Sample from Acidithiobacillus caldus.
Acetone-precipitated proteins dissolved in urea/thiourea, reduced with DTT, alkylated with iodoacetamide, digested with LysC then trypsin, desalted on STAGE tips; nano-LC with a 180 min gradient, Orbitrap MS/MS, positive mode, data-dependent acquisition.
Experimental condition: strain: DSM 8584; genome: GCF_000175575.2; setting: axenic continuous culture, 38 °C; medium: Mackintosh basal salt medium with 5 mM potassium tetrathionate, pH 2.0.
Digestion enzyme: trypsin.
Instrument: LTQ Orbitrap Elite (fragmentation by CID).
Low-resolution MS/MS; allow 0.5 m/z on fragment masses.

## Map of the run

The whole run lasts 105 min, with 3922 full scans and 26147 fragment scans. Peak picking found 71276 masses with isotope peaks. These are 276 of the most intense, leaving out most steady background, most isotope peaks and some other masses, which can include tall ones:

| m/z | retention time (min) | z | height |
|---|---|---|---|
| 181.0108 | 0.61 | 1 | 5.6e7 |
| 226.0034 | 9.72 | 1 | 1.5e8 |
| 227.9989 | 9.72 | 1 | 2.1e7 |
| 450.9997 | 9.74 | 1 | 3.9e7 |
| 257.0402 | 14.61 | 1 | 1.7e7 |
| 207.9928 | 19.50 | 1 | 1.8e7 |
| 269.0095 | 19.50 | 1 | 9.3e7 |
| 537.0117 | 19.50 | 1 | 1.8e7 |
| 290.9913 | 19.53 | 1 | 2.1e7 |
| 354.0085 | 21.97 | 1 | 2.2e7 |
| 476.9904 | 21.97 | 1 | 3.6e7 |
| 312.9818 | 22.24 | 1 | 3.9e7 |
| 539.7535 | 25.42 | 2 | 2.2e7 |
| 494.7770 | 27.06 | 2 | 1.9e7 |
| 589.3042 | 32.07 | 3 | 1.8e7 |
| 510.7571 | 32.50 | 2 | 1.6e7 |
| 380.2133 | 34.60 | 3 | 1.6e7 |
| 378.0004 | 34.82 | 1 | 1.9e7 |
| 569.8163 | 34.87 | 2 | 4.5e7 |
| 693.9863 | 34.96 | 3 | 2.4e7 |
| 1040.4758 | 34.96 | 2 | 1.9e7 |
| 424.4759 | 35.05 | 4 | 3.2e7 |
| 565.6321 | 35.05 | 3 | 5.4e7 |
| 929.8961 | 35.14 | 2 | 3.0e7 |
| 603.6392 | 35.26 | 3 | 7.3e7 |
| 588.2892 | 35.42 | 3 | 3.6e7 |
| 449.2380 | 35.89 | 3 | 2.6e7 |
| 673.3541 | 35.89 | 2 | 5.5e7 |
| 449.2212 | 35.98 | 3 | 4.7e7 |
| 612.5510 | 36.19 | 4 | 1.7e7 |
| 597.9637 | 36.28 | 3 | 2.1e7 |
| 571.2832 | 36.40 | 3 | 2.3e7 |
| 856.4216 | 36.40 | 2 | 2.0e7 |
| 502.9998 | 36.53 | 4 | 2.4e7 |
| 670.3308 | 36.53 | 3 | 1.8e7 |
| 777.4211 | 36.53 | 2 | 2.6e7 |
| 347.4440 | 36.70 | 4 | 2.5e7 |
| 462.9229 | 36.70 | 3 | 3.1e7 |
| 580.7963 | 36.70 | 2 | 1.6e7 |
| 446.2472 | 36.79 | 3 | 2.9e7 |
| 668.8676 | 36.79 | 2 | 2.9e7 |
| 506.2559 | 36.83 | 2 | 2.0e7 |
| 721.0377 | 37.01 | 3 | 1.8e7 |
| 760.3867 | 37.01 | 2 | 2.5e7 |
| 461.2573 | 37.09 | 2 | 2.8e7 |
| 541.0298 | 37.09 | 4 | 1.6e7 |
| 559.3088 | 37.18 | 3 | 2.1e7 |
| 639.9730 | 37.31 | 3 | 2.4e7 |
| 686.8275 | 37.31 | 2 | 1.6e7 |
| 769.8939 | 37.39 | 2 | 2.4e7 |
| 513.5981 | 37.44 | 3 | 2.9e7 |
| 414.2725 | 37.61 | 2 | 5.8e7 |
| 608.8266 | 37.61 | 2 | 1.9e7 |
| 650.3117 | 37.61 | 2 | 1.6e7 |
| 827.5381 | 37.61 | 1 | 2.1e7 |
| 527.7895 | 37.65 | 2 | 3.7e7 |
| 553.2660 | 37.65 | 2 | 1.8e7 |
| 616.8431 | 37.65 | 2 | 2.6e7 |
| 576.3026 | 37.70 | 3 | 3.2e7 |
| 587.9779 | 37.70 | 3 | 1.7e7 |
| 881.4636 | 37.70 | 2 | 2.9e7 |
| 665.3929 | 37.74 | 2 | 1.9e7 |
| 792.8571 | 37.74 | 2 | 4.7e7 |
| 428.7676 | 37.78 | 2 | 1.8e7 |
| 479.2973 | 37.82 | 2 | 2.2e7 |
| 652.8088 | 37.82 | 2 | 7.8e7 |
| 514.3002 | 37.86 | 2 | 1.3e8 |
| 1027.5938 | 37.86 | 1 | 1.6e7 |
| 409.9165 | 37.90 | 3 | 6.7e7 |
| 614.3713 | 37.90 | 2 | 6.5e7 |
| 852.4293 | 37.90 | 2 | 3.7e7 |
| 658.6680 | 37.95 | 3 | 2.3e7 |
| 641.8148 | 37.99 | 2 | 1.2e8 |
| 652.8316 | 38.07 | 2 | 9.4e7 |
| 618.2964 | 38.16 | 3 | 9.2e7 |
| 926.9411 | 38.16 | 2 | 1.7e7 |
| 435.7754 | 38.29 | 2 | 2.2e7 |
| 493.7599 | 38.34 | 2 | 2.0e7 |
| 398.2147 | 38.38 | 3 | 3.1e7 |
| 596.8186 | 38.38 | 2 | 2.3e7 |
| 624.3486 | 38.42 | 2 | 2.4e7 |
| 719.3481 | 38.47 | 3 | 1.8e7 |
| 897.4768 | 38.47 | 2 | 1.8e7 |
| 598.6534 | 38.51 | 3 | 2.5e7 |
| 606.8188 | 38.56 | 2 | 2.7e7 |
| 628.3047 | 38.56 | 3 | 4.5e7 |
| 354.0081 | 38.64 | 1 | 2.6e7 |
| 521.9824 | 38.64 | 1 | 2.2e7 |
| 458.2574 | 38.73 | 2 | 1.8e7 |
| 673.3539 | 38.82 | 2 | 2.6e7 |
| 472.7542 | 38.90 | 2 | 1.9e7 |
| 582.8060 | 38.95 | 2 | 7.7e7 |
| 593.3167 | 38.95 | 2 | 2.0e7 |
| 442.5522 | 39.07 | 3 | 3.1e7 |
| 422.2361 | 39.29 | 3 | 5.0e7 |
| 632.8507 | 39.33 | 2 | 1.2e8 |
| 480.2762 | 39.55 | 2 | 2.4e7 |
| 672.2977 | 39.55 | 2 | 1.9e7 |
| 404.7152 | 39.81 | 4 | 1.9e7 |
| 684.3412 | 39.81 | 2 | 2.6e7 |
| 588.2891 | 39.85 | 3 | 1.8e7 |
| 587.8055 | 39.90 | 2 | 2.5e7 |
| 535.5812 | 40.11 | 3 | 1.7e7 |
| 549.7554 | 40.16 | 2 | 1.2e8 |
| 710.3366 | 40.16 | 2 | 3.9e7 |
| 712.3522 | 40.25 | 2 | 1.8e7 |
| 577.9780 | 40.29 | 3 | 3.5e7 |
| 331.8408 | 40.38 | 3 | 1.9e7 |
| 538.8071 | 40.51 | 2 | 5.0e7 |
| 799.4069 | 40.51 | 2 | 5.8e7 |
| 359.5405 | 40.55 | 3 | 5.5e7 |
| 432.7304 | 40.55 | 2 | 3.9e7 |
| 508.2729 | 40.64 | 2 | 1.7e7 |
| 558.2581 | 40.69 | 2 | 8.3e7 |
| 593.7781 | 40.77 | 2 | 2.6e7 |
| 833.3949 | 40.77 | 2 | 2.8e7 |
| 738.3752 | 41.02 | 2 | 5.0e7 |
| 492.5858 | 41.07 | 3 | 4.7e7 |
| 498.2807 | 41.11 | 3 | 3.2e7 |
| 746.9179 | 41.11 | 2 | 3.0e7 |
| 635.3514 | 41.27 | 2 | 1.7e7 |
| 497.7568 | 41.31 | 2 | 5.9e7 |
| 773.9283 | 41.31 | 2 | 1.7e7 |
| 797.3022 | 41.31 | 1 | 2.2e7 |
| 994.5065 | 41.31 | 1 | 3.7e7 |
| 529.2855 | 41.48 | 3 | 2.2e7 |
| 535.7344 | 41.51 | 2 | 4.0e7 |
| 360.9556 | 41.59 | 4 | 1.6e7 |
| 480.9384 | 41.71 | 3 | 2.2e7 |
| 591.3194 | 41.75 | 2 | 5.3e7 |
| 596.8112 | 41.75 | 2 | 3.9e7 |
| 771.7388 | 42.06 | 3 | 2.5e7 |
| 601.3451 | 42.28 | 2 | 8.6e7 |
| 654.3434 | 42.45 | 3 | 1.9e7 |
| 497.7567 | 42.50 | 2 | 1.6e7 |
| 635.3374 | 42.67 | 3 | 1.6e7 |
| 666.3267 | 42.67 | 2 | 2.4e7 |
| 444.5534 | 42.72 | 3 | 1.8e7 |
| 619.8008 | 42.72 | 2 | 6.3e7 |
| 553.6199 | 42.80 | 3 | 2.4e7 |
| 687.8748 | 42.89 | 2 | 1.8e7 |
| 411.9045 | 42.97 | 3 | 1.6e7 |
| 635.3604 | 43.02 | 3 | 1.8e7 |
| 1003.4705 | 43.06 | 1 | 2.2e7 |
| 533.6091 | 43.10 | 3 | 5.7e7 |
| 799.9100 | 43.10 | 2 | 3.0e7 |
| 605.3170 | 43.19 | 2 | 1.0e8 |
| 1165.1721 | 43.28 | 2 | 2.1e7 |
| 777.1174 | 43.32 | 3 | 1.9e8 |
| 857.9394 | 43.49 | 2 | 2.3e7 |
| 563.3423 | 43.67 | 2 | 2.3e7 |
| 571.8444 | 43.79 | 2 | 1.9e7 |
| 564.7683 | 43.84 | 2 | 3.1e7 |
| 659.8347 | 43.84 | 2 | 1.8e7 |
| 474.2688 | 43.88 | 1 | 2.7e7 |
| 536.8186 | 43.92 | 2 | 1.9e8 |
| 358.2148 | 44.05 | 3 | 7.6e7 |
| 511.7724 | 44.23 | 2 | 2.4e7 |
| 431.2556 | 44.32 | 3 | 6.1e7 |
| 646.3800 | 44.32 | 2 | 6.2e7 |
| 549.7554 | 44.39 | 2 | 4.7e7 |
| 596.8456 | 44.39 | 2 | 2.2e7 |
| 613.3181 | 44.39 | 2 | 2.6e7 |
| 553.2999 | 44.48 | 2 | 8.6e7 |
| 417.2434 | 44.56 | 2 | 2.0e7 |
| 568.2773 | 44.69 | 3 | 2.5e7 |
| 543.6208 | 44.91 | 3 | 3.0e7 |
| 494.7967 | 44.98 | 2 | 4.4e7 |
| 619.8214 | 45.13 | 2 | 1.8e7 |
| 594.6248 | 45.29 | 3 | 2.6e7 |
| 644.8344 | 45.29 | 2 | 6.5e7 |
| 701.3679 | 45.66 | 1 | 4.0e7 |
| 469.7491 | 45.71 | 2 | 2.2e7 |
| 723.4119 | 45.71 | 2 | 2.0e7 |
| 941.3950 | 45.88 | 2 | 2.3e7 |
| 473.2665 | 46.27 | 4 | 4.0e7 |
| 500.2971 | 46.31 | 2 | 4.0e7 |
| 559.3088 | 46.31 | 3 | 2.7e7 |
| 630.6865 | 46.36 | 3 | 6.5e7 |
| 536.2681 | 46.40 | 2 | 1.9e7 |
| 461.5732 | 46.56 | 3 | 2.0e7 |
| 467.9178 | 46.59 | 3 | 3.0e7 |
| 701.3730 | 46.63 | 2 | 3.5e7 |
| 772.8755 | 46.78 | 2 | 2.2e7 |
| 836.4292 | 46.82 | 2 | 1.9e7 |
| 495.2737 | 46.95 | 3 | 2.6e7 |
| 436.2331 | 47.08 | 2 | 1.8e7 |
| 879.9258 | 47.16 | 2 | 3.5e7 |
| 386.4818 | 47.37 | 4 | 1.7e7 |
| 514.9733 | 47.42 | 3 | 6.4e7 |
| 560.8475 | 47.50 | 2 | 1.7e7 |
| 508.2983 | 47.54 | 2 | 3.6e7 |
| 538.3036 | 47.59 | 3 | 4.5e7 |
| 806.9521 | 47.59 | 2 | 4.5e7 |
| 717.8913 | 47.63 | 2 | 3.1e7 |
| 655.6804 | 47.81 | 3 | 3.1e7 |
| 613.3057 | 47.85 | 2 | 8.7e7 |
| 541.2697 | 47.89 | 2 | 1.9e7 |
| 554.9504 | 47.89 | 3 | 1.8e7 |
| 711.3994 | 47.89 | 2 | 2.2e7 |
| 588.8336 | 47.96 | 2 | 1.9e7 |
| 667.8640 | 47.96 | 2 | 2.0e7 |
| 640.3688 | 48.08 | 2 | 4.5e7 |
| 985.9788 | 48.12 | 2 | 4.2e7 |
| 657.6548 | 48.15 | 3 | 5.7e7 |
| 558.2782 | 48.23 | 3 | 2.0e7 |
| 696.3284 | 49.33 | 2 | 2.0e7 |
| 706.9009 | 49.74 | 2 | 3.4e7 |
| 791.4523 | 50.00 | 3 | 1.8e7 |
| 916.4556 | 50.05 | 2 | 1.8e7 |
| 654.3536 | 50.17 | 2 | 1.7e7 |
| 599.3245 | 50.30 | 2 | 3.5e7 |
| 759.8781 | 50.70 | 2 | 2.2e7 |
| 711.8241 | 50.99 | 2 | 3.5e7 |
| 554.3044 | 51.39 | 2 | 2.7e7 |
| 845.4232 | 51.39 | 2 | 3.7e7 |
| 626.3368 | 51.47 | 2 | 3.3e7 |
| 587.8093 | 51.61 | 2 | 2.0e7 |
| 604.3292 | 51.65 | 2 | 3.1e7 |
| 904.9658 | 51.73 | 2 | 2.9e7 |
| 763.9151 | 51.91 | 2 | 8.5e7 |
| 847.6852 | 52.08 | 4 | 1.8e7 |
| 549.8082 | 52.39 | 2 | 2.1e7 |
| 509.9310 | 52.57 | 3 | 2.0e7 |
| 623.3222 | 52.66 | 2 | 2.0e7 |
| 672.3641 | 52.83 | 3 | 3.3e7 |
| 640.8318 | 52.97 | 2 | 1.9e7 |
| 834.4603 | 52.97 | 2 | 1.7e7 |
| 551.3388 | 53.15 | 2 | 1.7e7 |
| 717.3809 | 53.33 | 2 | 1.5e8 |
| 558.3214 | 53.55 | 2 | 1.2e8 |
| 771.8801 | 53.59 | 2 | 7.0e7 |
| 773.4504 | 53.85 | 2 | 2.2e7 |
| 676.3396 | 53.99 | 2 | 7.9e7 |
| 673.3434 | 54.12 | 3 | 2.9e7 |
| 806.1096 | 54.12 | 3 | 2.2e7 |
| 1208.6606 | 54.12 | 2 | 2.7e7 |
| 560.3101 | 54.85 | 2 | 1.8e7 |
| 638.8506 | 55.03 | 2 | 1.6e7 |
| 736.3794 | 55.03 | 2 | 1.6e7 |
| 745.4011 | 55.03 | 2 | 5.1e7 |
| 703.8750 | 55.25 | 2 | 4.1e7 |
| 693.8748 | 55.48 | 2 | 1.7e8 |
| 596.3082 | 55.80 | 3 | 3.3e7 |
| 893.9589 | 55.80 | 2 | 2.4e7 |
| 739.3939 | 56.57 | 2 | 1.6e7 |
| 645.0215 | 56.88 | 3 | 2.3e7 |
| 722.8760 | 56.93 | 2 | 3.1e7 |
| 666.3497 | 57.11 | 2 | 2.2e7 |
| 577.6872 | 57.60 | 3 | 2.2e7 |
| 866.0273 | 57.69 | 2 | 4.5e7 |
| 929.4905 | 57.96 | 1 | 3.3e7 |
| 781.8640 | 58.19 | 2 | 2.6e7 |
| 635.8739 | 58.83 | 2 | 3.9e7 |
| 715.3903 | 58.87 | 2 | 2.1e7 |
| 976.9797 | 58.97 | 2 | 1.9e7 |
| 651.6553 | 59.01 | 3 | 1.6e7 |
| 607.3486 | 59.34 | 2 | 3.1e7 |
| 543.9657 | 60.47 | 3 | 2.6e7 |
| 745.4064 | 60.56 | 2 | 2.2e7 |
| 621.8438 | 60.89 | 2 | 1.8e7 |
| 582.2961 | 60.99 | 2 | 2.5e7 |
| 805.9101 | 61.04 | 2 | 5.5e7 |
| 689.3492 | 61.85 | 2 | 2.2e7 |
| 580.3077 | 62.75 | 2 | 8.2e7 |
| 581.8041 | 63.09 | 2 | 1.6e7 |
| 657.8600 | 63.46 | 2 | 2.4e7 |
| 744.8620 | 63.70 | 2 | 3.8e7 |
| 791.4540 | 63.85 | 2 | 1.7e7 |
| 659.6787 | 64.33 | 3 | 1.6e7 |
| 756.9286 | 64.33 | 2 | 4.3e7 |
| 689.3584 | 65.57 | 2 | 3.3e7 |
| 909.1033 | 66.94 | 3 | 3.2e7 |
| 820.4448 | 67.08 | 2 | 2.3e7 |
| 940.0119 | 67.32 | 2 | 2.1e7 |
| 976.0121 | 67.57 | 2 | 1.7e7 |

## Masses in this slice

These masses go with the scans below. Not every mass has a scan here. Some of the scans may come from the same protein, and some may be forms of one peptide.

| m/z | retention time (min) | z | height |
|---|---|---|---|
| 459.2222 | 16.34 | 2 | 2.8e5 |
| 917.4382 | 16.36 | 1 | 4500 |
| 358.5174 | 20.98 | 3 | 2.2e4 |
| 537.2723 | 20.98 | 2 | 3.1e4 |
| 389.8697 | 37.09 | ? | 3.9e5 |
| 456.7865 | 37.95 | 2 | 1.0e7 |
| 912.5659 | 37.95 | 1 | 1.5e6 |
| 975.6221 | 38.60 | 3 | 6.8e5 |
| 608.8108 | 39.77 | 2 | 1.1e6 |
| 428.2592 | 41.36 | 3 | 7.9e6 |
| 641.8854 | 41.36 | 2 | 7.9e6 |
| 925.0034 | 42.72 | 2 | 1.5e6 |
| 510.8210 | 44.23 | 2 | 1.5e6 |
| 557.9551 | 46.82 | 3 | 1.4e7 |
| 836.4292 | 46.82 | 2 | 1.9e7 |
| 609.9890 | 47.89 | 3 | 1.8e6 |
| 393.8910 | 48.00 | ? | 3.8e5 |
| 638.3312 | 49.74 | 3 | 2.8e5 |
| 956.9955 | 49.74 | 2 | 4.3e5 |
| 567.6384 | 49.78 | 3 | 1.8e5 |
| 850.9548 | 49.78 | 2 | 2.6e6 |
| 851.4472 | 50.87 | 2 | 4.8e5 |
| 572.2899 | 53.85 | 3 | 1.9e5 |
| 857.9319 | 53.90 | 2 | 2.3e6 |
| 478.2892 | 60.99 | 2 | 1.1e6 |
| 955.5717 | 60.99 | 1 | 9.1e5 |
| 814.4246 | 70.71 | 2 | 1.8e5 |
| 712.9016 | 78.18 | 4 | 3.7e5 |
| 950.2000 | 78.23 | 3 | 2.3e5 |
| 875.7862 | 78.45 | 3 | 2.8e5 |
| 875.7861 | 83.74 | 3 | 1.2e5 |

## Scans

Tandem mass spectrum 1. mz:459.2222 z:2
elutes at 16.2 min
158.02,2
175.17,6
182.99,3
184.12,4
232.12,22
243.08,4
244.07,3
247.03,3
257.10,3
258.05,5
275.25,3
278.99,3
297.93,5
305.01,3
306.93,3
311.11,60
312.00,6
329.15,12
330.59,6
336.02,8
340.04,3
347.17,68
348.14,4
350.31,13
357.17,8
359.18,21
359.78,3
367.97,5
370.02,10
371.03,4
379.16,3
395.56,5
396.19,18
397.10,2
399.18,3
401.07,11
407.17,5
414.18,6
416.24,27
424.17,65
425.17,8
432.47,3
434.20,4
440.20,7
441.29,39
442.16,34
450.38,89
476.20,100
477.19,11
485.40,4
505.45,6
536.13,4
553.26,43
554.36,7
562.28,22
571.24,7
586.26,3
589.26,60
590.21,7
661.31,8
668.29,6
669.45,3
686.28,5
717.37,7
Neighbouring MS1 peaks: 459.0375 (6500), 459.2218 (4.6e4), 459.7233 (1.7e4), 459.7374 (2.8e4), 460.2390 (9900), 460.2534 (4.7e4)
Labelled peaks:
y1 +R: 175.17
y2 +G: 232.12
y3 +D: 347.17
y4 +E: 476.20
y5 +L: 589.26
y6 +Q: 717.37
y6++: 359.18
b3 +EAQ: 329.15
b6 +LED: 686.28
y6-H2O++: 350.31
b2-H2O: 182.99
b3-H2O: 311.11
b4-H2O: 424.17
b5-H2O: 553.26
b6-H2O: 668.29
precursor-H2O++: 450.38
y4 M+1: 477.19
b5-H2O M+1: 554.36
y5 M+1: 590.21
b6-H2O M+1: 669.45
Candidate peptides:
  EAQLEDGR	99%
From: Pyridine nucleotide-disulfide oxidoreductase (BAE30_14305, A0A1E7YSF5)

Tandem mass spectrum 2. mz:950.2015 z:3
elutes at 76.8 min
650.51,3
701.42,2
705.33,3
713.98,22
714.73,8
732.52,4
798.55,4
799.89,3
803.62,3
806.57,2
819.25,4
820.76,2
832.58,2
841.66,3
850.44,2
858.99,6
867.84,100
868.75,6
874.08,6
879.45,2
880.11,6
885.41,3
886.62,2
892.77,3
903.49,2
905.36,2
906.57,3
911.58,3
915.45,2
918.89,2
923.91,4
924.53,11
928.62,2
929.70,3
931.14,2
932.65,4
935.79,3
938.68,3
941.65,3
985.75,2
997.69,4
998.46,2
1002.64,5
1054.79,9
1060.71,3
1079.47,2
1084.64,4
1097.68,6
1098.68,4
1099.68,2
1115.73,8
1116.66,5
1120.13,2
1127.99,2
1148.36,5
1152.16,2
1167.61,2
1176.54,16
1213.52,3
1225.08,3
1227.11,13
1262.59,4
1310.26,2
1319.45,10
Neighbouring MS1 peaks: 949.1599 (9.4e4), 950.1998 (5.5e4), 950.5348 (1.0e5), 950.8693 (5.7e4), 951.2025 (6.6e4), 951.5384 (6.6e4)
Labelled peaks:
y5: 650.51
y13++: 713.98
y16++ +PPI: 867.84
y17++ +I: 924.53
y18++ +F: 997.69
y19++ +N: 1054.79
y22++ +GGE: 1176.54
y23++ +T: 1227.11
b10: 1002.64
b11 +I: 1115.73
b11 M+1: 1116.66
Candidate peptides:
  LVLATGGENFIPPIPGTDLHGVFSIRK	90%
From: Pyridine nucleotide-disulfide oxidoreductase (BAE30_14305, A0A1E7YSF5)

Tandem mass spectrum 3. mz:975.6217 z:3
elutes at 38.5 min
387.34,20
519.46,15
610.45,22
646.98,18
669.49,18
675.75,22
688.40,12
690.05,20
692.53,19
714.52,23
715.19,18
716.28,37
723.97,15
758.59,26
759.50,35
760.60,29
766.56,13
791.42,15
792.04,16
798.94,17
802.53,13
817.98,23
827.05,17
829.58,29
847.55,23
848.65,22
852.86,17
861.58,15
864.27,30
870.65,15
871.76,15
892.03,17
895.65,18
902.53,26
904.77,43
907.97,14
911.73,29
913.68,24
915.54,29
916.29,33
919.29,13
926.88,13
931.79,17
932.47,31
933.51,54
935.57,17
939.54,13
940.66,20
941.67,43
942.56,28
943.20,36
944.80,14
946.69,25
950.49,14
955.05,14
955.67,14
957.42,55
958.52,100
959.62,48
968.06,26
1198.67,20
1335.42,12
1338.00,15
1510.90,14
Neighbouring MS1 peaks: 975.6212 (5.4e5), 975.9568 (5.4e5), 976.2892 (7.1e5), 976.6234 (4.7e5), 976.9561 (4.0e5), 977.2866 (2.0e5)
Labelled peaks: no assignments
Candidate peptides: unknown

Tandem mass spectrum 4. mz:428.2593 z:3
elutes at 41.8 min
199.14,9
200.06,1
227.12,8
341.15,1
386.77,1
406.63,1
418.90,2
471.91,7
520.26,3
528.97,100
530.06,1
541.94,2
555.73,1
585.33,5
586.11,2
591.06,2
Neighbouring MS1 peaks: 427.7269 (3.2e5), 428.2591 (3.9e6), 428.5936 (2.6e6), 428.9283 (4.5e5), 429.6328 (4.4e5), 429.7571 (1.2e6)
Labelled peaks:
y8++: 471.91
y9++ +N: 528.97
y10++ +I: 585.33
b2 +LI: 227.12
a2: 199.14
Candidate peptides:
  LINGLVQRVDR	90%
From: Pyridine nucleotide-disulfide oxidoreductase (BAE30_14305, A0A1E7YSF5)

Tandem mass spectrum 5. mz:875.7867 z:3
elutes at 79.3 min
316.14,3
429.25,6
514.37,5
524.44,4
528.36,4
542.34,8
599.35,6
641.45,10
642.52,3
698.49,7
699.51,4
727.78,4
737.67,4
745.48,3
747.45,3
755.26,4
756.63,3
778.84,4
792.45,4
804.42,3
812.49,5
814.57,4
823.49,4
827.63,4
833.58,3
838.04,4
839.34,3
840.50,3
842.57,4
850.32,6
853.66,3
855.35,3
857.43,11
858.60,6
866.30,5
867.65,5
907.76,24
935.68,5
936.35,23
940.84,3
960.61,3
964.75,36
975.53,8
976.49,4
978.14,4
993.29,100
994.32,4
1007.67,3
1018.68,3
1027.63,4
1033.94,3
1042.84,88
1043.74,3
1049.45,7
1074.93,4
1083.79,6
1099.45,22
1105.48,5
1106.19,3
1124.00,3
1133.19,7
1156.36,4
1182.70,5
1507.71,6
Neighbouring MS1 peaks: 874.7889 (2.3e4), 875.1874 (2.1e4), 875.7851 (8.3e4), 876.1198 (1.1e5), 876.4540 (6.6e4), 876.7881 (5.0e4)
Labelled peaks:
y15++: 823.49
y17++ +PA: 907.76
y18++ +G: 936.35
y19++ +G: 964.75
y20++ +G: 993.29
y21++ +V: 1042.84
y22++ +I: 1099.45
b3 +TDV: 316.14
b4 +L: 429.25
b5 +I: 542.34
b6 +V: 641.45
b7 +G: 698.49
b9 +GG: 812.49
b19++: 857.43
a5: 514.37
b6 M+1: 642.52
b7 M+1: 699.51
Candidate peptides:
  TDVLIVGGGPAGMMAGITAAQFWPHK	90%
From: Pyridine nucleotide-disulfide oxidoreductase (BAE30_14305, A0A1E7YSF5)

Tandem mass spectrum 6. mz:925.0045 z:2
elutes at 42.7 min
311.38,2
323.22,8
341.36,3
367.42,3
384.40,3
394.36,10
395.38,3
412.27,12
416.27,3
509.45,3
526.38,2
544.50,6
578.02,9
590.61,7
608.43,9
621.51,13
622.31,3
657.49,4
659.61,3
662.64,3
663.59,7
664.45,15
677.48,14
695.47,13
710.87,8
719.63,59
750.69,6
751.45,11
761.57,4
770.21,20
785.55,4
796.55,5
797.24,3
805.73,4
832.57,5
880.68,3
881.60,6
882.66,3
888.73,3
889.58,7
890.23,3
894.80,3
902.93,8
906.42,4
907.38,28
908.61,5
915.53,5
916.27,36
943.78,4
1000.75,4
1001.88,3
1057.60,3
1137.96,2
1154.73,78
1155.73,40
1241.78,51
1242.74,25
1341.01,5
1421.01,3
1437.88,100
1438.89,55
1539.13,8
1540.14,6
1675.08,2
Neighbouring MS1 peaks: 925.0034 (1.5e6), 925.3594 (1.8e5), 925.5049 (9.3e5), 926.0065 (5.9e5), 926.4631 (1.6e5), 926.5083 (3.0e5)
Labelled peaks:
y3 +QLR: 416.27
y4 +Q: 544.50
y5 +L: 657.49
y6 +Q: 785.55
y9 +GGT: 1000.75
y10 +G: 1057.60
y11 +P: 1154.73
y11++: 578.02
y12 +S: 1241.78
y12++: 621.51
y14 +PV: 1437.88
y14++: 719.63
y15++ +T: 770.21
y16++ +A: 805.73
b4: 311.38
b5 +T: 412.27
b6 +P: 509.45
b7 +V: 608.43
b8 +S: 695.47
b11 +PGG: 906.42
b18: 1675.08
y4-H2O: 526.38
y16-H2O++: 796.55
b5-H2O: 394.36
b8-H2O: 677.48
a5: 384.40
precursor-H2O++: 916.27
b5-H2O M+1: 395.38
y9 M+1: 1001.88
y11 M+1: 1155.73
y12 M+1: 1242.74
y14 M+1: 1438.89
Candidate peptides:
  APAATPVSPGGGTQLQQLR	99%
From: Sel1 repeat family protein (BAE27_10390, A0A1E7YL82)

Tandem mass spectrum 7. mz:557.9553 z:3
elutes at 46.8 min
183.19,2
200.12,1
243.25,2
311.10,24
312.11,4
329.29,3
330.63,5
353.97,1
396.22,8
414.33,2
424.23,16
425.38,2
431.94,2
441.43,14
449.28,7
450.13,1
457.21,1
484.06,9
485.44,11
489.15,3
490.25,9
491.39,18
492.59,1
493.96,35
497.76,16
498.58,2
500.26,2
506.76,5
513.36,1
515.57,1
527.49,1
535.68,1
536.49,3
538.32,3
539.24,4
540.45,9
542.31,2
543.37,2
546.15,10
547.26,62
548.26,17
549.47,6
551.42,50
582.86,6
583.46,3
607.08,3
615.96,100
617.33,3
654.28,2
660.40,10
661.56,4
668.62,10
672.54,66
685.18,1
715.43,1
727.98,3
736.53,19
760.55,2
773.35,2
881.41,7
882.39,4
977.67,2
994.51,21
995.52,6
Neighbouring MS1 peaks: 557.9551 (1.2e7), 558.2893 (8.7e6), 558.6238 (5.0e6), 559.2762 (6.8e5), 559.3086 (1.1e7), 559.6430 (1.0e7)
Labelled peaks:
y3 +WER: 490.25
y4 +G: 547.26
y5 +I: 660.40
y6 +I: 773.35
y8++ +GR: 493.96
y9++ +D: 551.42
y10++ +E: 615.96
y11++ +L: 672.54
y12++ +Q: 736.53
y12+++: 491.39
b3 +EAQ: 329.29
b9++: 506.76
b3-H2O: 311.10
b4-H2O: 424.23
b8-H2O: 881.41
b8-H2O++: 441.43
b9-H2O: 994.51
b9-H2O++: 497.76
b11-H2O++: 582.86
b4-H2O M+1: 425.38
y4 M+1: 548.26
y5 M+1: 661.56
b8-H2O M+1: 882.39
Candidate peptides:
  EAQLEDGRIIGWER	99%
From: Pyridine nucleotide-disulfide oxidoreductase (BAE30_14305, A0A1E7YSF5)

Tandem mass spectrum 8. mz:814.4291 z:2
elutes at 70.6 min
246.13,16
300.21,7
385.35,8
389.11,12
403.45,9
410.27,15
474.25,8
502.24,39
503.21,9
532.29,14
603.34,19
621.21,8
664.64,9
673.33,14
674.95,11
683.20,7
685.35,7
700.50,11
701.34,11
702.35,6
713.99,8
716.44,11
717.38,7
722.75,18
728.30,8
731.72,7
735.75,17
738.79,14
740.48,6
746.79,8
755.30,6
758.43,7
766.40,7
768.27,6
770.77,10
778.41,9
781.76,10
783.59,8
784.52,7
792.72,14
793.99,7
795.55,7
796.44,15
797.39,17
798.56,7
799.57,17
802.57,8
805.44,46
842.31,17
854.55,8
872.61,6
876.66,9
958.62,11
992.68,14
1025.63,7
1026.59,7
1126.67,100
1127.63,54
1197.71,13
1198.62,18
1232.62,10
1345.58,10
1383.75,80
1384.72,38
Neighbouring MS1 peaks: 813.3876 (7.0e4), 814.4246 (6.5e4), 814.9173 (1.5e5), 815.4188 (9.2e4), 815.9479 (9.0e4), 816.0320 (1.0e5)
Labelled peaks:
y4: 532.29
y5 +A: 603.34
y6 +I: 716.44
y8 +EL: 958.62
y10 +PA: 1126.67
y11 +A: 1197.71
b3 +ALD: 300.21
b5 +MA: 502.24
b10: 1025.63
y3-H2O: 385.35
a5: 474.25
precursor-H2O++: 805.44
b5 M+1: 503.21
y10 M+1: 1127.63
Candidate peptides:
  ALDMAPAELIAEVER	99%
From: NADH-quinone oxidoreductase subunit F (BAE27_00130, A0A1E7YRJ8)

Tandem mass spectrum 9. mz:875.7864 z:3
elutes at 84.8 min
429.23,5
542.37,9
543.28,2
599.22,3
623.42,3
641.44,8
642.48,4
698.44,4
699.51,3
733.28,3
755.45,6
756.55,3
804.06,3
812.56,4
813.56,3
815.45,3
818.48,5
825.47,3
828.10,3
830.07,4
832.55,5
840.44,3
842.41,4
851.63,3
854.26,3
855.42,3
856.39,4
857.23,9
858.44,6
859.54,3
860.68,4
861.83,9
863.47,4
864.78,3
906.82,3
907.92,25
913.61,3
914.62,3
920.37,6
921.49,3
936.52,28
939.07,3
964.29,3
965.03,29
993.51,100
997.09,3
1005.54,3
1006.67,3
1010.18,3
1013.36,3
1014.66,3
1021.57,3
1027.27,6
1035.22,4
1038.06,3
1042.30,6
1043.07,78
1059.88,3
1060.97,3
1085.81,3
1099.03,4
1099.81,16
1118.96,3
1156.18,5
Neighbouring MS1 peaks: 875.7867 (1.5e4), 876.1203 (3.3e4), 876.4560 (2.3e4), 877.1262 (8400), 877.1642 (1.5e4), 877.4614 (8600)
The same precursor as scan 5, but 6 min later. Recurring here: scan 5's b4, b5, b6, b7, b19++ and y17++.
Labelled peaks:
y17++: 907.92
b4: 429.23
b5 +I: 542.37
b6 +V: 641.44
b7 +G: 698.44
b8 +G: 755.45
b19++: 857.23
y6-NH3: 825.47
b6-H2O: 623.42
b6 M+1: 642.48
b8 M+1: 756.55
Candidate peptides:
  TDVLIVGGGPAGMMAGITAAQFWPHK	90%
From: Pyridine nucleotide-disulfide oxidoreductase (BAE30_14305, A0A1E7YSF5)

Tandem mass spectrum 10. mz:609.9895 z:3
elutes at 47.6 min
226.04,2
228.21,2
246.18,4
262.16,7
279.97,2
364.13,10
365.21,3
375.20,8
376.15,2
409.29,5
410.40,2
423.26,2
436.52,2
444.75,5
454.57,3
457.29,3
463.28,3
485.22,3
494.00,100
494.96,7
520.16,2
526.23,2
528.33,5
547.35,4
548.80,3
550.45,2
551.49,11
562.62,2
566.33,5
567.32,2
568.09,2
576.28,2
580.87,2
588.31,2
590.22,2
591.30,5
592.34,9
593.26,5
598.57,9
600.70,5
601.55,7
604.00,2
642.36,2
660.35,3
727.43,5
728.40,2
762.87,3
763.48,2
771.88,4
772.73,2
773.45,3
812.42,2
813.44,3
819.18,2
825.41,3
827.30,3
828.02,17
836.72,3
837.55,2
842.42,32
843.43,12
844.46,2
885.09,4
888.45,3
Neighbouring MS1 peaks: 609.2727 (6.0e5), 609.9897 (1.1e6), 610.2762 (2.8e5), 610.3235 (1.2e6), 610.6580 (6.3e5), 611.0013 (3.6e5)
Relative to scan 7, this peptide measures about 156.10 Da heavier. The peaks in common include scan 7's y4, y5, y6, y8++ and y9++.
Labelled peaks:
y4: 547.35
y5 +I: 660.35
y6 +I: 773.45
y8++ +GR: 494.00
y9++ +D: 551.49
b5: 598.57
b6 +E: 727.43
b6++: 364.13
b7 +D: 842.42
b9++ +GR: 528.33
y5-H2O: 642.36
b6 M+1: 728.40
b7 M+1: 843.43
Candidate peptides:
  REAQLEDGRIIGWER	99%
From: Pyridine nucleotide-disulfide oxidoreductase (BAE30_14305, A0A1E7YSF5)

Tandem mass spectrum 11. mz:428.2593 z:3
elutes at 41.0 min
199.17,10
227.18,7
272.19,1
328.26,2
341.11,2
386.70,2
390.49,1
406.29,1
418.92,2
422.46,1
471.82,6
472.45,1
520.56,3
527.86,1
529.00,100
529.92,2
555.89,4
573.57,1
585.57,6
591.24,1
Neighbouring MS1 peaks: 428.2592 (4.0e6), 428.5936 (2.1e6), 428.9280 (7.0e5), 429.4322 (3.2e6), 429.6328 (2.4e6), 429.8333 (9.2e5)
Same precursor as scan 4. The peaks in common include scan 4's b2, y8++, y9++ and y10++.
Labelled peaks:
y8++: 471.82
y9++ +N: 529.00
y10++ +I: 585.57
b2 +LI: 227.18
a2: 199.17
Candidate peptides:
  LINGLVQRVDR	90%
From: Pyridine nucleotide-disulfide oxidoreductase (BAE30_14305, A0A1E7YSF5)

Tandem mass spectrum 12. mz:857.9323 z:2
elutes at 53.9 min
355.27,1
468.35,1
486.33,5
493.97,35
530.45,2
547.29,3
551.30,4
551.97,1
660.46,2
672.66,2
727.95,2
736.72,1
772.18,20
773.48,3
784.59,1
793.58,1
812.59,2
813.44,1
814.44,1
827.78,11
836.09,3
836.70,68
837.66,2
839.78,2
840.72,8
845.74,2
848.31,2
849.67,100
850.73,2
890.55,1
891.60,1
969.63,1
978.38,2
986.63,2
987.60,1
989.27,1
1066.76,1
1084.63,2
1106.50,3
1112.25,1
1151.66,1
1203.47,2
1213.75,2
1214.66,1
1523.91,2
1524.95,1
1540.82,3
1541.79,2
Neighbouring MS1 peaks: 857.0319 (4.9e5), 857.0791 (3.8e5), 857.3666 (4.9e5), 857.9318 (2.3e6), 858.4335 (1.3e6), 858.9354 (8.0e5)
Against scan 7, this peptide measures about 43.01 Da heavier. Recurring here: that scan's y4, y5, y6, y8++, y9++ and y11++.
Labelled peaks:
y4: 547.29
y5 +I: 660.46
y6 +I: 773.48
y8 +GR: 986.63
y8++: 493.97
y9++ +D: 551.30
y11++ +LE: 672.66
y13++ +AQ: 772.18
b13: 1540.82
y8 M+1: 987.60
b13 M+1: 1541.79
Candidate peptides:
  [Carbamyl]-EAQLEDGRIIGWER	85%
From: Pyridine nucleotide-disulfide oxidoreductase (BAE30_14305, A0A1E7YSF5)

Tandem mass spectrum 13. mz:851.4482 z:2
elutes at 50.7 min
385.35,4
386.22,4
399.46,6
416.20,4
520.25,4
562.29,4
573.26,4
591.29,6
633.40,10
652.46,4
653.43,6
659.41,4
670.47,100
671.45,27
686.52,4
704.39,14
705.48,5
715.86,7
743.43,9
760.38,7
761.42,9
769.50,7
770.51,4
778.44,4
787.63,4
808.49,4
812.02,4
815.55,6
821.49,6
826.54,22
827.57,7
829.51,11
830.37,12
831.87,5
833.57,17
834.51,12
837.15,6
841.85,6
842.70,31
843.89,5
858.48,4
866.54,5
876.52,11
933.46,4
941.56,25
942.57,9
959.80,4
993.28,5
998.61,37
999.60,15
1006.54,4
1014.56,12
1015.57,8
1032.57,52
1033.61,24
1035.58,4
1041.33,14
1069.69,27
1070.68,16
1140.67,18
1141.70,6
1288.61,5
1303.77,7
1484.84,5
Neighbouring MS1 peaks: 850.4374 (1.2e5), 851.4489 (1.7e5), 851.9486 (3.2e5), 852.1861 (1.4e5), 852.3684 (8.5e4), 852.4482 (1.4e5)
Labelled peaks:
y5: 573.26
y6 +P: 670.47
y7 +V: 769.50
y8 +G: 826.54
y9 +N[Deamidated]: 941.56
y10 +G: 998.61
y11 +A: 1069.69
y12 +A: 1140.67
y13 +Y: 1303.77
b5: 562.29
b6 +A: 633.40
b7 +A: 704.39
b8 +G: 761.42
b9 +N[Deamidated]: 876.52
b10 +G: 933.46
b11 +V: 1032.57
b15: 1484.84
y6-NH3: 653.43
y8-H2O: 808.49
b7-H2O: 686.52
b8-H2O: 743.43
b9-H2O: 858.48
b11-H2O: 1014.56
precursor-H2O++: 842.70
y6 M+1: 671.45
b7 M+1: 705.48
y7 M+1: 770.51
y8 M+1: 827.57
y9 M+1: 942.57
y10 M+1: 999.60
b11 M+1: 1033.61
y11 M+1: 1070.68
y12 M+1: 1141.70
Candidate peptides:
  LGLDYAAGN[Deamidated]GVPQNLAK	99%
From: Sel1 repeat family protein (BAE27_10390, A0A1E7YL82)

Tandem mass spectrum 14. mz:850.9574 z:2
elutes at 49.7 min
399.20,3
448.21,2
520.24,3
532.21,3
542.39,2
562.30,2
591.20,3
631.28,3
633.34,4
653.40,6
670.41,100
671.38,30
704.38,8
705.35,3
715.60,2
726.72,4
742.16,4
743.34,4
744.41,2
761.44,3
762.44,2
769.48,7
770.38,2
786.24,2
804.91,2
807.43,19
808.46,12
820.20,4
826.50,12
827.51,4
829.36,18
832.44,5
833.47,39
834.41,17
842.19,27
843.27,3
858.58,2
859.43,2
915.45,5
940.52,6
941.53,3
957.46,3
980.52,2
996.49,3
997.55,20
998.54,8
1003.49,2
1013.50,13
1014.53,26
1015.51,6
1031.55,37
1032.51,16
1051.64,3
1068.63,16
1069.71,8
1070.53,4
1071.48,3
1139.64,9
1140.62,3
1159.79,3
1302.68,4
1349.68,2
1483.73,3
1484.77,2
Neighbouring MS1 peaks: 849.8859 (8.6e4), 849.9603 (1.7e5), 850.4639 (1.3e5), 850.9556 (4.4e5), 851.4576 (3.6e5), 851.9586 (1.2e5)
Compared with scan 13, this peptide measures about 0.98 Da lighter. Recurring here: that scan's b5, b6, b7, b8, y6, y7 and y8.
Labelled peaks:
y6: 670.41
y7 +V: 769.48
y8 +G: 826.50
y9 +N: 940.52
y10 +G: 997.55
y11 +A: 1068.63
y12 +A: 1139.64
y13 +Y: 1302.68
b4: 399.20
b5 +Y: 562.30
b6 +A: 633.34
b7 +A: 704.38
b8 +G: 761.44
b11 +NGV: 1031.55
b15: 1483.73
y6-NH3: 653.40
y10-NH3: 980.52
y11-NH3: 1051.64
b8-H2O: 743.34
b10-NH3: 915.45
b11-H2O: 1013.50
b11-NH3: 1014.53
a11: 1003.49
precursor-H2O++: 842.19
y6 M+1: 671.38
b7 M+1: 705.35
b8-H2O M+1: 744.41
y7 M+1: 770.38
y8 M+1: 827.51
y9 M+1: 941.53
y10 M+1: 998.54
b11-NH3 M+1: 1015.51
b11 M+1: 1032.51
y11 M+1: 1069.71
y12 M+1: 1140.62
b15 M+1: 1484.77
Candidate peptides:
  LGLDYAAGNGVPQNLAK	99%
From: Sel1 repeat family protein (BAE27_10390, A0A1E7YL82)

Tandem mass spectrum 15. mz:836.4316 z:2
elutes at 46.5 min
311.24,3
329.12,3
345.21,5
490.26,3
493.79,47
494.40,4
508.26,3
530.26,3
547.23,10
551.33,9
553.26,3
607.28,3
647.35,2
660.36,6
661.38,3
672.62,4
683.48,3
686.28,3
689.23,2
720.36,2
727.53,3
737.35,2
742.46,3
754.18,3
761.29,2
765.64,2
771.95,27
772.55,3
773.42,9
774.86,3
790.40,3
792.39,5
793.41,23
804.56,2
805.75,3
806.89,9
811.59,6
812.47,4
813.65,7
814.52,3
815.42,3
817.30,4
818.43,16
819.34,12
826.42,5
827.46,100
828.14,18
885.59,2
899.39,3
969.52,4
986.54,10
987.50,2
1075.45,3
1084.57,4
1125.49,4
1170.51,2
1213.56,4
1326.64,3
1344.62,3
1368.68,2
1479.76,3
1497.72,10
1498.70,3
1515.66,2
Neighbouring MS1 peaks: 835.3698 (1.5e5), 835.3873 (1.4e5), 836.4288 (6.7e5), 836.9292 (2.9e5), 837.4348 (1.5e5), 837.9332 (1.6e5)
The same neutral mass as scan 7, in a different charge state and at about the same time. The peaks in common include scan 7's b3, y3, y4, y5, y6, y8++ and y9++.
Labelled peaks:
y3 +WER: 490.26
y4 +G: 547.23
y5 +I: 660.36
y6 +I: 773.42
y8 +GR: 986.54
y8++: 493.79
y9++ +D: 551.33
y13++: 771.95
b3 +EAQ: 329.12
b6 +LED: 686.28
b8 +GR: 899.39
b10 +II: 1125.49
b12 +GW: 1368.68
b13 +E: 1497.72
y4-NH3: 530.26
y8-NH3: 969.52
y9-NH3: 1084.57
y10-NH3: 1213.56
y11-NH3: 1326.64
b3-H2O: 311.24
b5-H2O: 553.26
b13-H2O: 1479.76
precursor-H2O++: 827.46
precursor-NH3++: 828.14
y5 M+1: 661.38
y8 M+1: 987.50
b13 M+1: 1498.70
Candidate peptides:
  EAQLEDGRIIGWER	99%
From: Pyridine nucleotide-disulfide oxidoreductase (BAE30_14305, A0A1E7YSF5)

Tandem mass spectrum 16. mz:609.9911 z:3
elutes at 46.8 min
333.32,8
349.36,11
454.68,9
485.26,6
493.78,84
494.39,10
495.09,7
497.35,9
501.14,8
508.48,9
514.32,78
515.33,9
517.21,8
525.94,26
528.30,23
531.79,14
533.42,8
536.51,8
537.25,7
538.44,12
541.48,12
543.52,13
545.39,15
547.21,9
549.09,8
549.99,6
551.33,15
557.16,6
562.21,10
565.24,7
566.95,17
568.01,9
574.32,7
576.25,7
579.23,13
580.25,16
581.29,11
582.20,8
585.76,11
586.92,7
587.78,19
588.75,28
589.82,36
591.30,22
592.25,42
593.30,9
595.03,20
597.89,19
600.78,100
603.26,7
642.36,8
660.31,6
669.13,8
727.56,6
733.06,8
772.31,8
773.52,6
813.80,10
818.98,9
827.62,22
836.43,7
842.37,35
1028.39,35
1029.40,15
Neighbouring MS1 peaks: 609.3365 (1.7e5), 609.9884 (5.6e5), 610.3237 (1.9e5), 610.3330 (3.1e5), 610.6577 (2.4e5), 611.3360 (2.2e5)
Same precursor as scan 10. Shared peaks include scan 10's b7, b9++, y4, y5, y8++ and y9++.
Labelled peaks:
y4: 547.21
y5 +I: 660.31
y8++ +GRI: 493.78
y9++ +D: 551.33
y13++: 772.31
y14++ +E: 836.43
b4: 485.26
b7 +LED: 842.37
b9++ +GR: 528.30
y5-H2O: 642.36
b5-H2O: 580.25
b14++ or y14-H2O++: 827.62
Candidate peptides:
  REAQLEDGRIIGWER	99%
From: Pyridine nucleotide-disulfide oxidoreductase (BAE30_14305, A0A1E7YSF5)

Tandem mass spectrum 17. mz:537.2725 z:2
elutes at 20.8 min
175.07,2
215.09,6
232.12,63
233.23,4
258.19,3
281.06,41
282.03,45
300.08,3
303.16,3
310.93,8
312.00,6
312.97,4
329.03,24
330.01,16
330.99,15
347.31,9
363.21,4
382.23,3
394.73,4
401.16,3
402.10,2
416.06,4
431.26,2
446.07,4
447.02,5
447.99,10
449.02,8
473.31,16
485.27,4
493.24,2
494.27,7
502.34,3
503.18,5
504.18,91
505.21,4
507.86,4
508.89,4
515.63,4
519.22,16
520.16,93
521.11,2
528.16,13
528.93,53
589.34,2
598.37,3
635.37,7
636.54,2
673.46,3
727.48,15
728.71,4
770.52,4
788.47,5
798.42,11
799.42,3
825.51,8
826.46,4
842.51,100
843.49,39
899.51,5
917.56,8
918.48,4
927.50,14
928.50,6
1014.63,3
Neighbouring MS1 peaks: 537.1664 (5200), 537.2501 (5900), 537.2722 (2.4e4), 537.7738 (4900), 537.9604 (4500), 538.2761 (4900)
Relative to scan 1, the neutral mass is about 156.10 Da heavier. Recurring here: that scan's y1, y2, y3 and y5. Moved by the same mass: scan 1's b3 to 485.27 (b4 here), b6 to 842.51 (b7 here).
Labelled peaks:
y1 +R: 175.07
y2 +G: 232.12
y3 +D: 347.31
y5 +LE: 589.34
y7 +AQ: 788.47
y8 +E: 917.56
b4: 485.27
b5 +L: 598.37
b6 +E: 727.48
b7 +D: 842.51
y7-H2O: 770.52
b7-NH3: 825.51
a2: 258.19
precursor-H2O++: 528.16
b7-NH3 M+1: 826.46
b7 M+1: 843.49
y8 M+1: 918.48
Candidate peptides:
  REAQLEDGR	95%
From: Pyridine nucleotide-disulfide oxidoreductase (BAE30_14305, A0A1E7YSF5)

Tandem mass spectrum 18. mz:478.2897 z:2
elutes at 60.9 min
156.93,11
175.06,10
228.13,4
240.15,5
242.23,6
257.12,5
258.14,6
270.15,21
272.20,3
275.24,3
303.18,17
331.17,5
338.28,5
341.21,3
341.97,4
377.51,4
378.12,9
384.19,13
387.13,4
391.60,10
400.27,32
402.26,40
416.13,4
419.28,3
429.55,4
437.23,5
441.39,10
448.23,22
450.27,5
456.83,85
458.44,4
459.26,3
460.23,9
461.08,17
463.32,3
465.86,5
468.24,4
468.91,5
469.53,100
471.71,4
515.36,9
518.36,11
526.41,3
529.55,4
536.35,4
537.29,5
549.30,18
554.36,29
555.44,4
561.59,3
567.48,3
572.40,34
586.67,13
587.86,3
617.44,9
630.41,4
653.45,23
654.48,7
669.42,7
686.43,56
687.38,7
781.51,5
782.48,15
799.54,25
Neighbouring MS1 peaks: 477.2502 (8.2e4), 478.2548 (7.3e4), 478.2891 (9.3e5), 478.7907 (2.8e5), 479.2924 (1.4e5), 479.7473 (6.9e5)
Labelled peaks:
y1 +R: 175.06
y2 +Q: 303.18
y3 +V: 402.26
y4 +L: 515.36
y5 +G: 572.40
y6 +N: 686.43
y7 +I: 799.54
y7++: 400.27
b2 +[Carbamyl]-LI: 270.15
b3 +N: 384.19
b4 +G: 441.39
b5 +L: 554.36
b6 +V: 653.45
b7 +Q: 781.51
y6-NH3: 669.42
y7-NH3: 782.48
b5-H2O: 536.35
b5-NH3: 537.29
a2: 242.23
precursor-H2O++: 469.53
b6 M+1: 654.48
y6 M+1: 687.38
Candidate peptides:
  [Carbamyl]-LINGLVQR	90%
From: Pyridine nucleotide-disulfide oxidoreductase (BAE30_14305, A0A1E7YSF5)

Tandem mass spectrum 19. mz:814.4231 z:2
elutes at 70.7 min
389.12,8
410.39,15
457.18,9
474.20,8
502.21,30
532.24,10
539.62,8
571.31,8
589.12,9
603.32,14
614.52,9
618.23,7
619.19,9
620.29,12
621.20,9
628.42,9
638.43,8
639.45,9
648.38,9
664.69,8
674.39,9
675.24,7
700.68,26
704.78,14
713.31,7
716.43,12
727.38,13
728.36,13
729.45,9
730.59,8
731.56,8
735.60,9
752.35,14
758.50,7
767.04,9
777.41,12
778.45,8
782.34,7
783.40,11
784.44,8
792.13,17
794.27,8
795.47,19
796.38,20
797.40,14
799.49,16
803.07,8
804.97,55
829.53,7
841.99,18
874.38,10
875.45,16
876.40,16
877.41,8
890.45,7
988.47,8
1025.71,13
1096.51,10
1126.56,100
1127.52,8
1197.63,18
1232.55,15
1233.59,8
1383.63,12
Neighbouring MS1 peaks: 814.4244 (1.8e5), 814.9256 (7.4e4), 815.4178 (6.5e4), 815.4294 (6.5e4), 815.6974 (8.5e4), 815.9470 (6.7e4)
Same precursor as scan 8 and at about the same time. Recurring here: that scan's b5, y4, y5, y6, y10 and y11.
Labelled peaks:
y4: 532.24
y5 +A: 603.32
y6 +I: 716.43
y7 +L: 829.53
y10 +PAE: 1126.56
y11 +A: 1197.63
b5: 502.21
b8 +PAE: 799.49
b11 +LIA: 1096.51
y13-H2O++: 713.31
b8-NH3: 782.34
a5: 474.20
a6: 571.31
precursor-H2O++: 804.97
y10 M+1: 1127.52
Candidate peptides:
  ALDMAPAELIAEVER	99%
From: NADH-quinone oxidoreductase subunit F (BAE27_00130, A0A1E7YRJ8)

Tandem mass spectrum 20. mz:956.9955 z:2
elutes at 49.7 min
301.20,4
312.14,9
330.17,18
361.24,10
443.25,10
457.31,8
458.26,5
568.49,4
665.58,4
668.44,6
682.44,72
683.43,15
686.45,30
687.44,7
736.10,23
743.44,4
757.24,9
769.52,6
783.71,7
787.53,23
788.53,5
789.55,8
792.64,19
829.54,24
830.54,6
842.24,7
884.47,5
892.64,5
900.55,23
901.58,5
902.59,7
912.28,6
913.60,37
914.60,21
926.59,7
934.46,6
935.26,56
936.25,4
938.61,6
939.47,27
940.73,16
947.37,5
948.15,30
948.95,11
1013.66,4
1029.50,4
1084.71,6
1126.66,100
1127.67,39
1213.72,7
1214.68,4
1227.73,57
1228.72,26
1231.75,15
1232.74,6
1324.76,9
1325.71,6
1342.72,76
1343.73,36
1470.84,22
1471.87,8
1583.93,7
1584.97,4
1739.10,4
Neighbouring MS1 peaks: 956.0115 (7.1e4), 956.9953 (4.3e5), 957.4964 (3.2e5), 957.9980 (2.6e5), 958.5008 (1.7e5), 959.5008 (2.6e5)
Labelled peaks:
y4: 457.31
y6 +PQ: 682.44
y7 +F: 829.54
y8 +A: 900.55
y9 +E: 1029.50
y10 +P: 1126.66
y11 +T: 1227.73
y12 +D: 1342.72
y13 +K: 1470.84
y13++: 736.10
y14 +L: 1583.93
y14++: 792.64
y15++ +V: 842.24
y16++ +T: 892.64
b3 +[Acetyl]-STV: 330.17
b4 +L: 443.25
b6 +KD: 686.45
b7 +T: 787.53
b8 +P: 884.47
b9 +E: 1013.66
b10 +A: 1084.71
b11 +F: 1231.75
b16: 1739.10
y5-NH3: 568.49
y12-H2O: 1324.76
b3-H2O: 312.14
b6-H2O: 668.44
b7-H2O: 769.52
b11-H2O: 1213.72
precursor-H2O++: 948.15
y6 M+1: 683.43
b6 M+1: 687.44
b7 M+1: 788.53
y7 M+1: 830.54
y8 M+1: 901.58
y10 M+1: 1127.67
y11 M+1: 1228.72
b11 M+1: 1232.74
y12 M+1: 1343.73
y13 M+1: 1471.87
y14 M+1: 1584.97
Candidate peptides:
  [Acetyl]-STVLKDTPEAFPQGPQR	99%
From: Transporter (BAE30_14325, A0A1E7YSF3)

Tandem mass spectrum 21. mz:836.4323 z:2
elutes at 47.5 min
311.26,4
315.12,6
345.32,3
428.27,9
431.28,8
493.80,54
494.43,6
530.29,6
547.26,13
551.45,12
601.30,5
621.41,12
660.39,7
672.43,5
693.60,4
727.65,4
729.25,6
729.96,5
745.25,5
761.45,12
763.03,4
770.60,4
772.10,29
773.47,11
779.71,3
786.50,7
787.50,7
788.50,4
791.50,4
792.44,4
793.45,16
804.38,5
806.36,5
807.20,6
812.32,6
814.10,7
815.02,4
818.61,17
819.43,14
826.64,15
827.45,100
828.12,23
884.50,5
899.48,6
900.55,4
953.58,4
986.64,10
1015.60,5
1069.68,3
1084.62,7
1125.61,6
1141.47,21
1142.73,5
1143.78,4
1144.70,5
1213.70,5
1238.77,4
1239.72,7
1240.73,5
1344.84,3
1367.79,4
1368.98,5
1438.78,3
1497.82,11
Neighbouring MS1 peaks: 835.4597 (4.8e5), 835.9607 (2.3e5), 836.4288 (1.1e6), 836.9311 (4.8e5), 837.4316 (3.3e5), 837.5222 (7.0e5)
The same precursor as scan 15. Recurring here: that scan's b13, y4, y5, y6, y8, y8++, y9++ and y13++.
Labelled peaks:
y4: 547.26
y5 +I: 660.39
y6 +I: 773.47
y8 +GR: 986.64
y8++: 493.80
y9++ +D: 551.45
y11++ +LE: 672.43
y13++ +AQ: 772.10
b8: 899.48
b10 +II: 1125.61
b13 +GWE: 1497.82
y4-NH3: 530.29
y9-NH3: 1084.62
y10-NH3: 1213.70
b3-H2O: 311.26
precursor-H2O++: 827.45
b8 M+1: 900.55
Candidate peptides:
  EAQLEDGRIIGWER	99%
From: Pyridine nucleotide-disulfide oxidoreductase (BAE30_14305, A0A1E7YSF5)

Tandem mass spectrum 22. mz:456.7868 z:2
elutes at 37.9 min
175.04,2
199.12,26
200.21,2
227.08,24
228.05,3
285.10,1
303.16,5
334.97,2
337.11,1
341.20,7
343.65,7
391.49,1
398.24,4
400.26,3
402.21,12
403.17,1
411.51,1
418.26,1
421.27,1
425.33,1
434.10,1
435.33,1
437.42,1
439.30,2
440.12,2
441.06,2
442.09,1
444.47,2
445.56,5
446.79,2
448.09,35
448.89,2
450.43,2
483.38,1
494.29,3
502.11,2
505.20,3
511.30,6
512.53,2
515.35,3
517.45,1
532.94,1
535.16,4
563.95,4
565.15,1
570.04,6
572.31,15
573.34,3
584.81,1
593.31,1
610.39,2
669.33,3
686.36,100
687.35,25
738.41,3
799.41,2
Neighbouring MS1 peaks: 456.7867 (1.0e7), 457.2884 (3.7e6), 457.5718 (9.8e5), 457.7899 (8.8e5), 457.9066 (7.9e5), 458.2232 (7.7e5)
Against scan 18, the neutral mass is about 43.01 Da lighter. Shared peaks include scan 18's y1, y2, y3, y4, y5, y6 and y7++. Moved by the same mass: scan 18's b2 to 227.08, b3 to 341.20, b4 to 398.24, b5 to 511.30, b6 to 610.39.
Labelled peaks:
y1 +R: 175.04
y2 +Q: 303.16
y3 +V: 402.21
y4 +L: 515.35
y5 +G: 572.31
y6 +N: 686.36
y6++: 343.65
y7++ +I: 400.26
b2 +LI: 227.08
b3 +N: 341.20
b4 +G: 398.24
b5 +L: 511.30
b6 +V: 610.39
b7 +Q: 738.41
y6-NH3: 669.33
b5-NH3: 494.29
a2: 199.12
precursor-H2O++: 448.09
y3 M+1: 403.17
y5 M+1: 573.34
y6 M+1: 687.35
Candidate peptides:
  LINGLVQR	99%
From: Pyridine nucleotide-disulfide oxidoreductase (BAE30_14305, A0A1E7YSF5)

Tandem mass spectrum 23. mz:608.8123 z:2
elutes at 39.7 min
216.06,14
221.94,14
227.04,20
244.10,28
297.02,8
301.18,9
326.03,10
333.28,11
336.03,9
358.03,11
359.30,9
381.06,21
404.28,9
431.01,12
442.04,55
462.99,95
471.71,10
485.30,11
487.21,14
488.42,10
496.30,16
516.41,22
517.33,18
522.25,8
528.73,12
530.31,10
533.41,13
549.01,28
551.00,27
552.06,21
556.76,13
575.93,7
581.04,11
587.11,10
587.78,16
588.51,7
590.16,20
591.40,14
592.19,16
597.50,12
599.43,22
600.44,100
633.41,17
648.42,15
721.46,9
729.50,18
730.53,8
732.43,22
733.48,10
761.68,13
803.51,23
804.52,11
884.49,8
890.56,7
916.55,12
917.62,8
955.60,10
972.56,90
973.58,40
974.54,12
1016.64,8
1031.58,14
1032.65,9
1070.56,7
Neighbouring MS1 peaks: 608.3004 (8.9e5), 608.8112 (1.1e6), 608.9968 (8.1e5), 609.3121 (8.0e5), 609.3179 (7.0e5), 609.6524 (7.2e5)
Labelled peaks:
y2 +WK: 333.28
y3 +Y: 496.30
y4 +H: 633.41
y5 +V: 732.43
y6 +A: 803.51
y7 +L: 916.55
y8 +D: 1031.58
y8++: 516.41
b3 +NAD: 301.18
b5 +LA: 485.30
b7 +VH: 721.46
b8 +Y: 884.49
b9 +W: 1070.56
y5 M+1: 733.48
y6 M+1: 804.52
y7 M+1: 917.62
y8 M+1: 1032.65
Candidate peptides:
  NADLAVHYWK	99%
From: Sel1 repeat family protein (BAE27_10390, A0A1E7YL82)

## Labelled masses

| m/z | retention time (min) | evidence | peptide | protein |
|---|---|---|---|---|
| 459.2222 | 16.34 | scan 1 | EAQLEDGR | Pyridine nucleotide-disulfide oxidoreductase (A0A1E7YSF5) |
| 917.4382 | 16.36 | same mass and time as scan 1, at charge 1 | EAQLEDGR | Pyridine nucleotide-disulfide oxidoreductase (A0A1E7YSF5) |
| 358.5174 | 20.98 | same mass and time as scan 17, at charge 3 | REAQLEDGR | Pyridine nucleotide-disulfide oxidoreductase (A0A1E7YSF5) |
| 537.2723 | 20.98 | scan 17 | REAQLEDGR | Pyridine nucleotide-disulfide oxidoreductase (A0A1E7YSF5) |
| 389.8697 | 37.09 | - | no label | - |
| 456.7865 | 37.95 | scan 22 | LINGLVQR | Pyridine nucleotide-disulfide oxidoreductase (A0A1E7YSF5) |
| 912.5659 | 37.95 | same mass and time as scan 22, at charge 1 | LINGLVQR | Pyridine nucleotide-disulfide oxidoreductase (A0A1E7YSF5) |
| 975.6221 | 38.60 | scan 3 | no label | - |
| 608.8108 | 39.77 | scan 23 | NADLAVHYWK | Sel1 repeat family protein (A0A1E7YL82) |
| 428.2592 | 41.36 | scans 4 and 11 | LINGLVQRVDR | Pyridine nucleotide-disulfide oxidoreductase (A0A1E7YSF5) |
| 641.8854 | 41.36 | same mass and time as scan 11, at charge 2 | LINGLVQRVDR | Pyridine nucleotide-disulfide oxidoreductase (A0A1E7YSF5) |
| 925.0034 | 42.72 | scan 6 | APAATPVSPGGGTQLQQLR | Sel1 repeat family protein (A0A1E7YL82) |
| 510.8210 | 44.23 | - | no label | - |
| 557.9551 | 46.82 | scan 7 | EAQLEDGRIIGWER | Pyridine nucleotide-disulfide oxidoreductase (A0A1E7YSF5) |
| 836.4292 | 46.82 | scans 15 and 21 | EAQLEDGRIIGWER | Pyridine nucleotide-disulfide oxidoreductase (A0A1E7YSF5) |
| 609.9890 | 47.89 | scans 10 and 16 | REAQLEDGRIIGWER | Pyridine nucleotide-disulfide oxidoreductase (A0A1E7YSF5) |
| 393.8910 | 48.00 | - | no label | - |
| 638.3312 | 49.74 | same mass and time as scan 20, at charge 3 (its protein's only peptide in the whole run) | [Acetyl]-STVLKDTPEAFPQGPQR | Transporter (A0A1E7YSF3) (rests on one peptide) |
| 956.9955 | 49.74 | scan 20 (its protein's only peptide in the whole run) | [Acetyl]-STVLKDTPEAFPQGPQR | Transporter (A0A1E7YSF3) (rests on one peptide) |
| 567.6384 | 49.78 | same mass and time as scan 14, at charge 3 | LGLDYAAGNGVPQNLAK | Sel1 repeat family protein (A0A1E7YL82) |
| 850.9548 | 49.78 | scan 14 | LGLDYAAGNGVPQNLAK | Sel1 repeat family protein (A0A1E7YL82) |
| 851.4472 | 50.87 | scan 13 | LGLDYAAGN[Deamidated]GVPQNLAK | Sel1 repeat family protein (A0A1E7YL82) |
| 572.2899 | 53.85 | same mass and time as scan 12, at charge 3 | [Carbamyl]-EAQLEDGRIIGWER | Pyridine nucleotide-disulfide oxidoreductase (A0A1E7YSF5) |
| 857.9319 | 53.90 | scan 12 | [Carbamyl]-EAQLEDGRIIGWER | Pyridine nucleotide-disulfide oxidoreductase (A0A1E7YSF5) |
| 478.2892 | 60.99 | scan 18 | [Carbamyl]-LINGLVQR | Pyridine nucleotide-disulfide oxidoreductase (A0A1E7YSF5) |
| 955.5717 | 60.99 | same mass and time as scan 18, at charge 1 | [Carbamyl]-LINGLVQR | Pyridine nucleotide-disulfide oxidoreductase (A0A1E7YSF5) |
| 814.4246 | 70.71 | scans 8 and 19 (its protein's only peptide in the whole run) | ALDMAPAELIAEVER | NADH-quinone oxidoreductase subunit F (A0A1E7YRJ8) (rests on one peptide) |
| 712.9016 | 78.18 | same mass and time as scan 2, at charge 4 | LVLATGGENFIPPIPGTDLHGVFSIRK | Pyridine nucleotide-disulfide oxidoreductase (A0A1E7YSF5) |
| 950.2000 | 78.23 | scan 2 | LVLATGGENFIPPIPGTDLHGVFSIRK | Pyridine nucleotide-disulfide oxidoreductase (A0A1E7YSF5) |
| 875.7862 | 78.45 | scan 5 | TDVLIVGGGPAGMMAGITAAQFWPHK | Pyridine nucleotide-disulfide oxidoreductase (A0A1E7YSF5) |
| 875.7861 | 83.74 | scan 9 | TDVLIVGGGPAGMMAGITAAQFWPHK | Pyridine nucleotide-disulfide oxidoreductase (A0A1E7YSF5) |

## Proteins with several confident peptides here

- Scans 1, 2, 4, 5, 7, 9, 10, 11, 12, 15, 16, 17, 18, 21 and 22: 8 peptides of Pyridine nucleotide-disulfide oxidoreductase (BAE30_14305, A0A1E7YSF5). These scans cover residues 6-31, 75-85 and 88-129 of its 467 residues.
- Scans 6, 13, 14 and 23: 3 peptides of Sel1 repeat family protein (BAE27_10390, A0A1E7YL82). These scans cover residues 26-44, 58-74 and 107-116 of its 138 residues.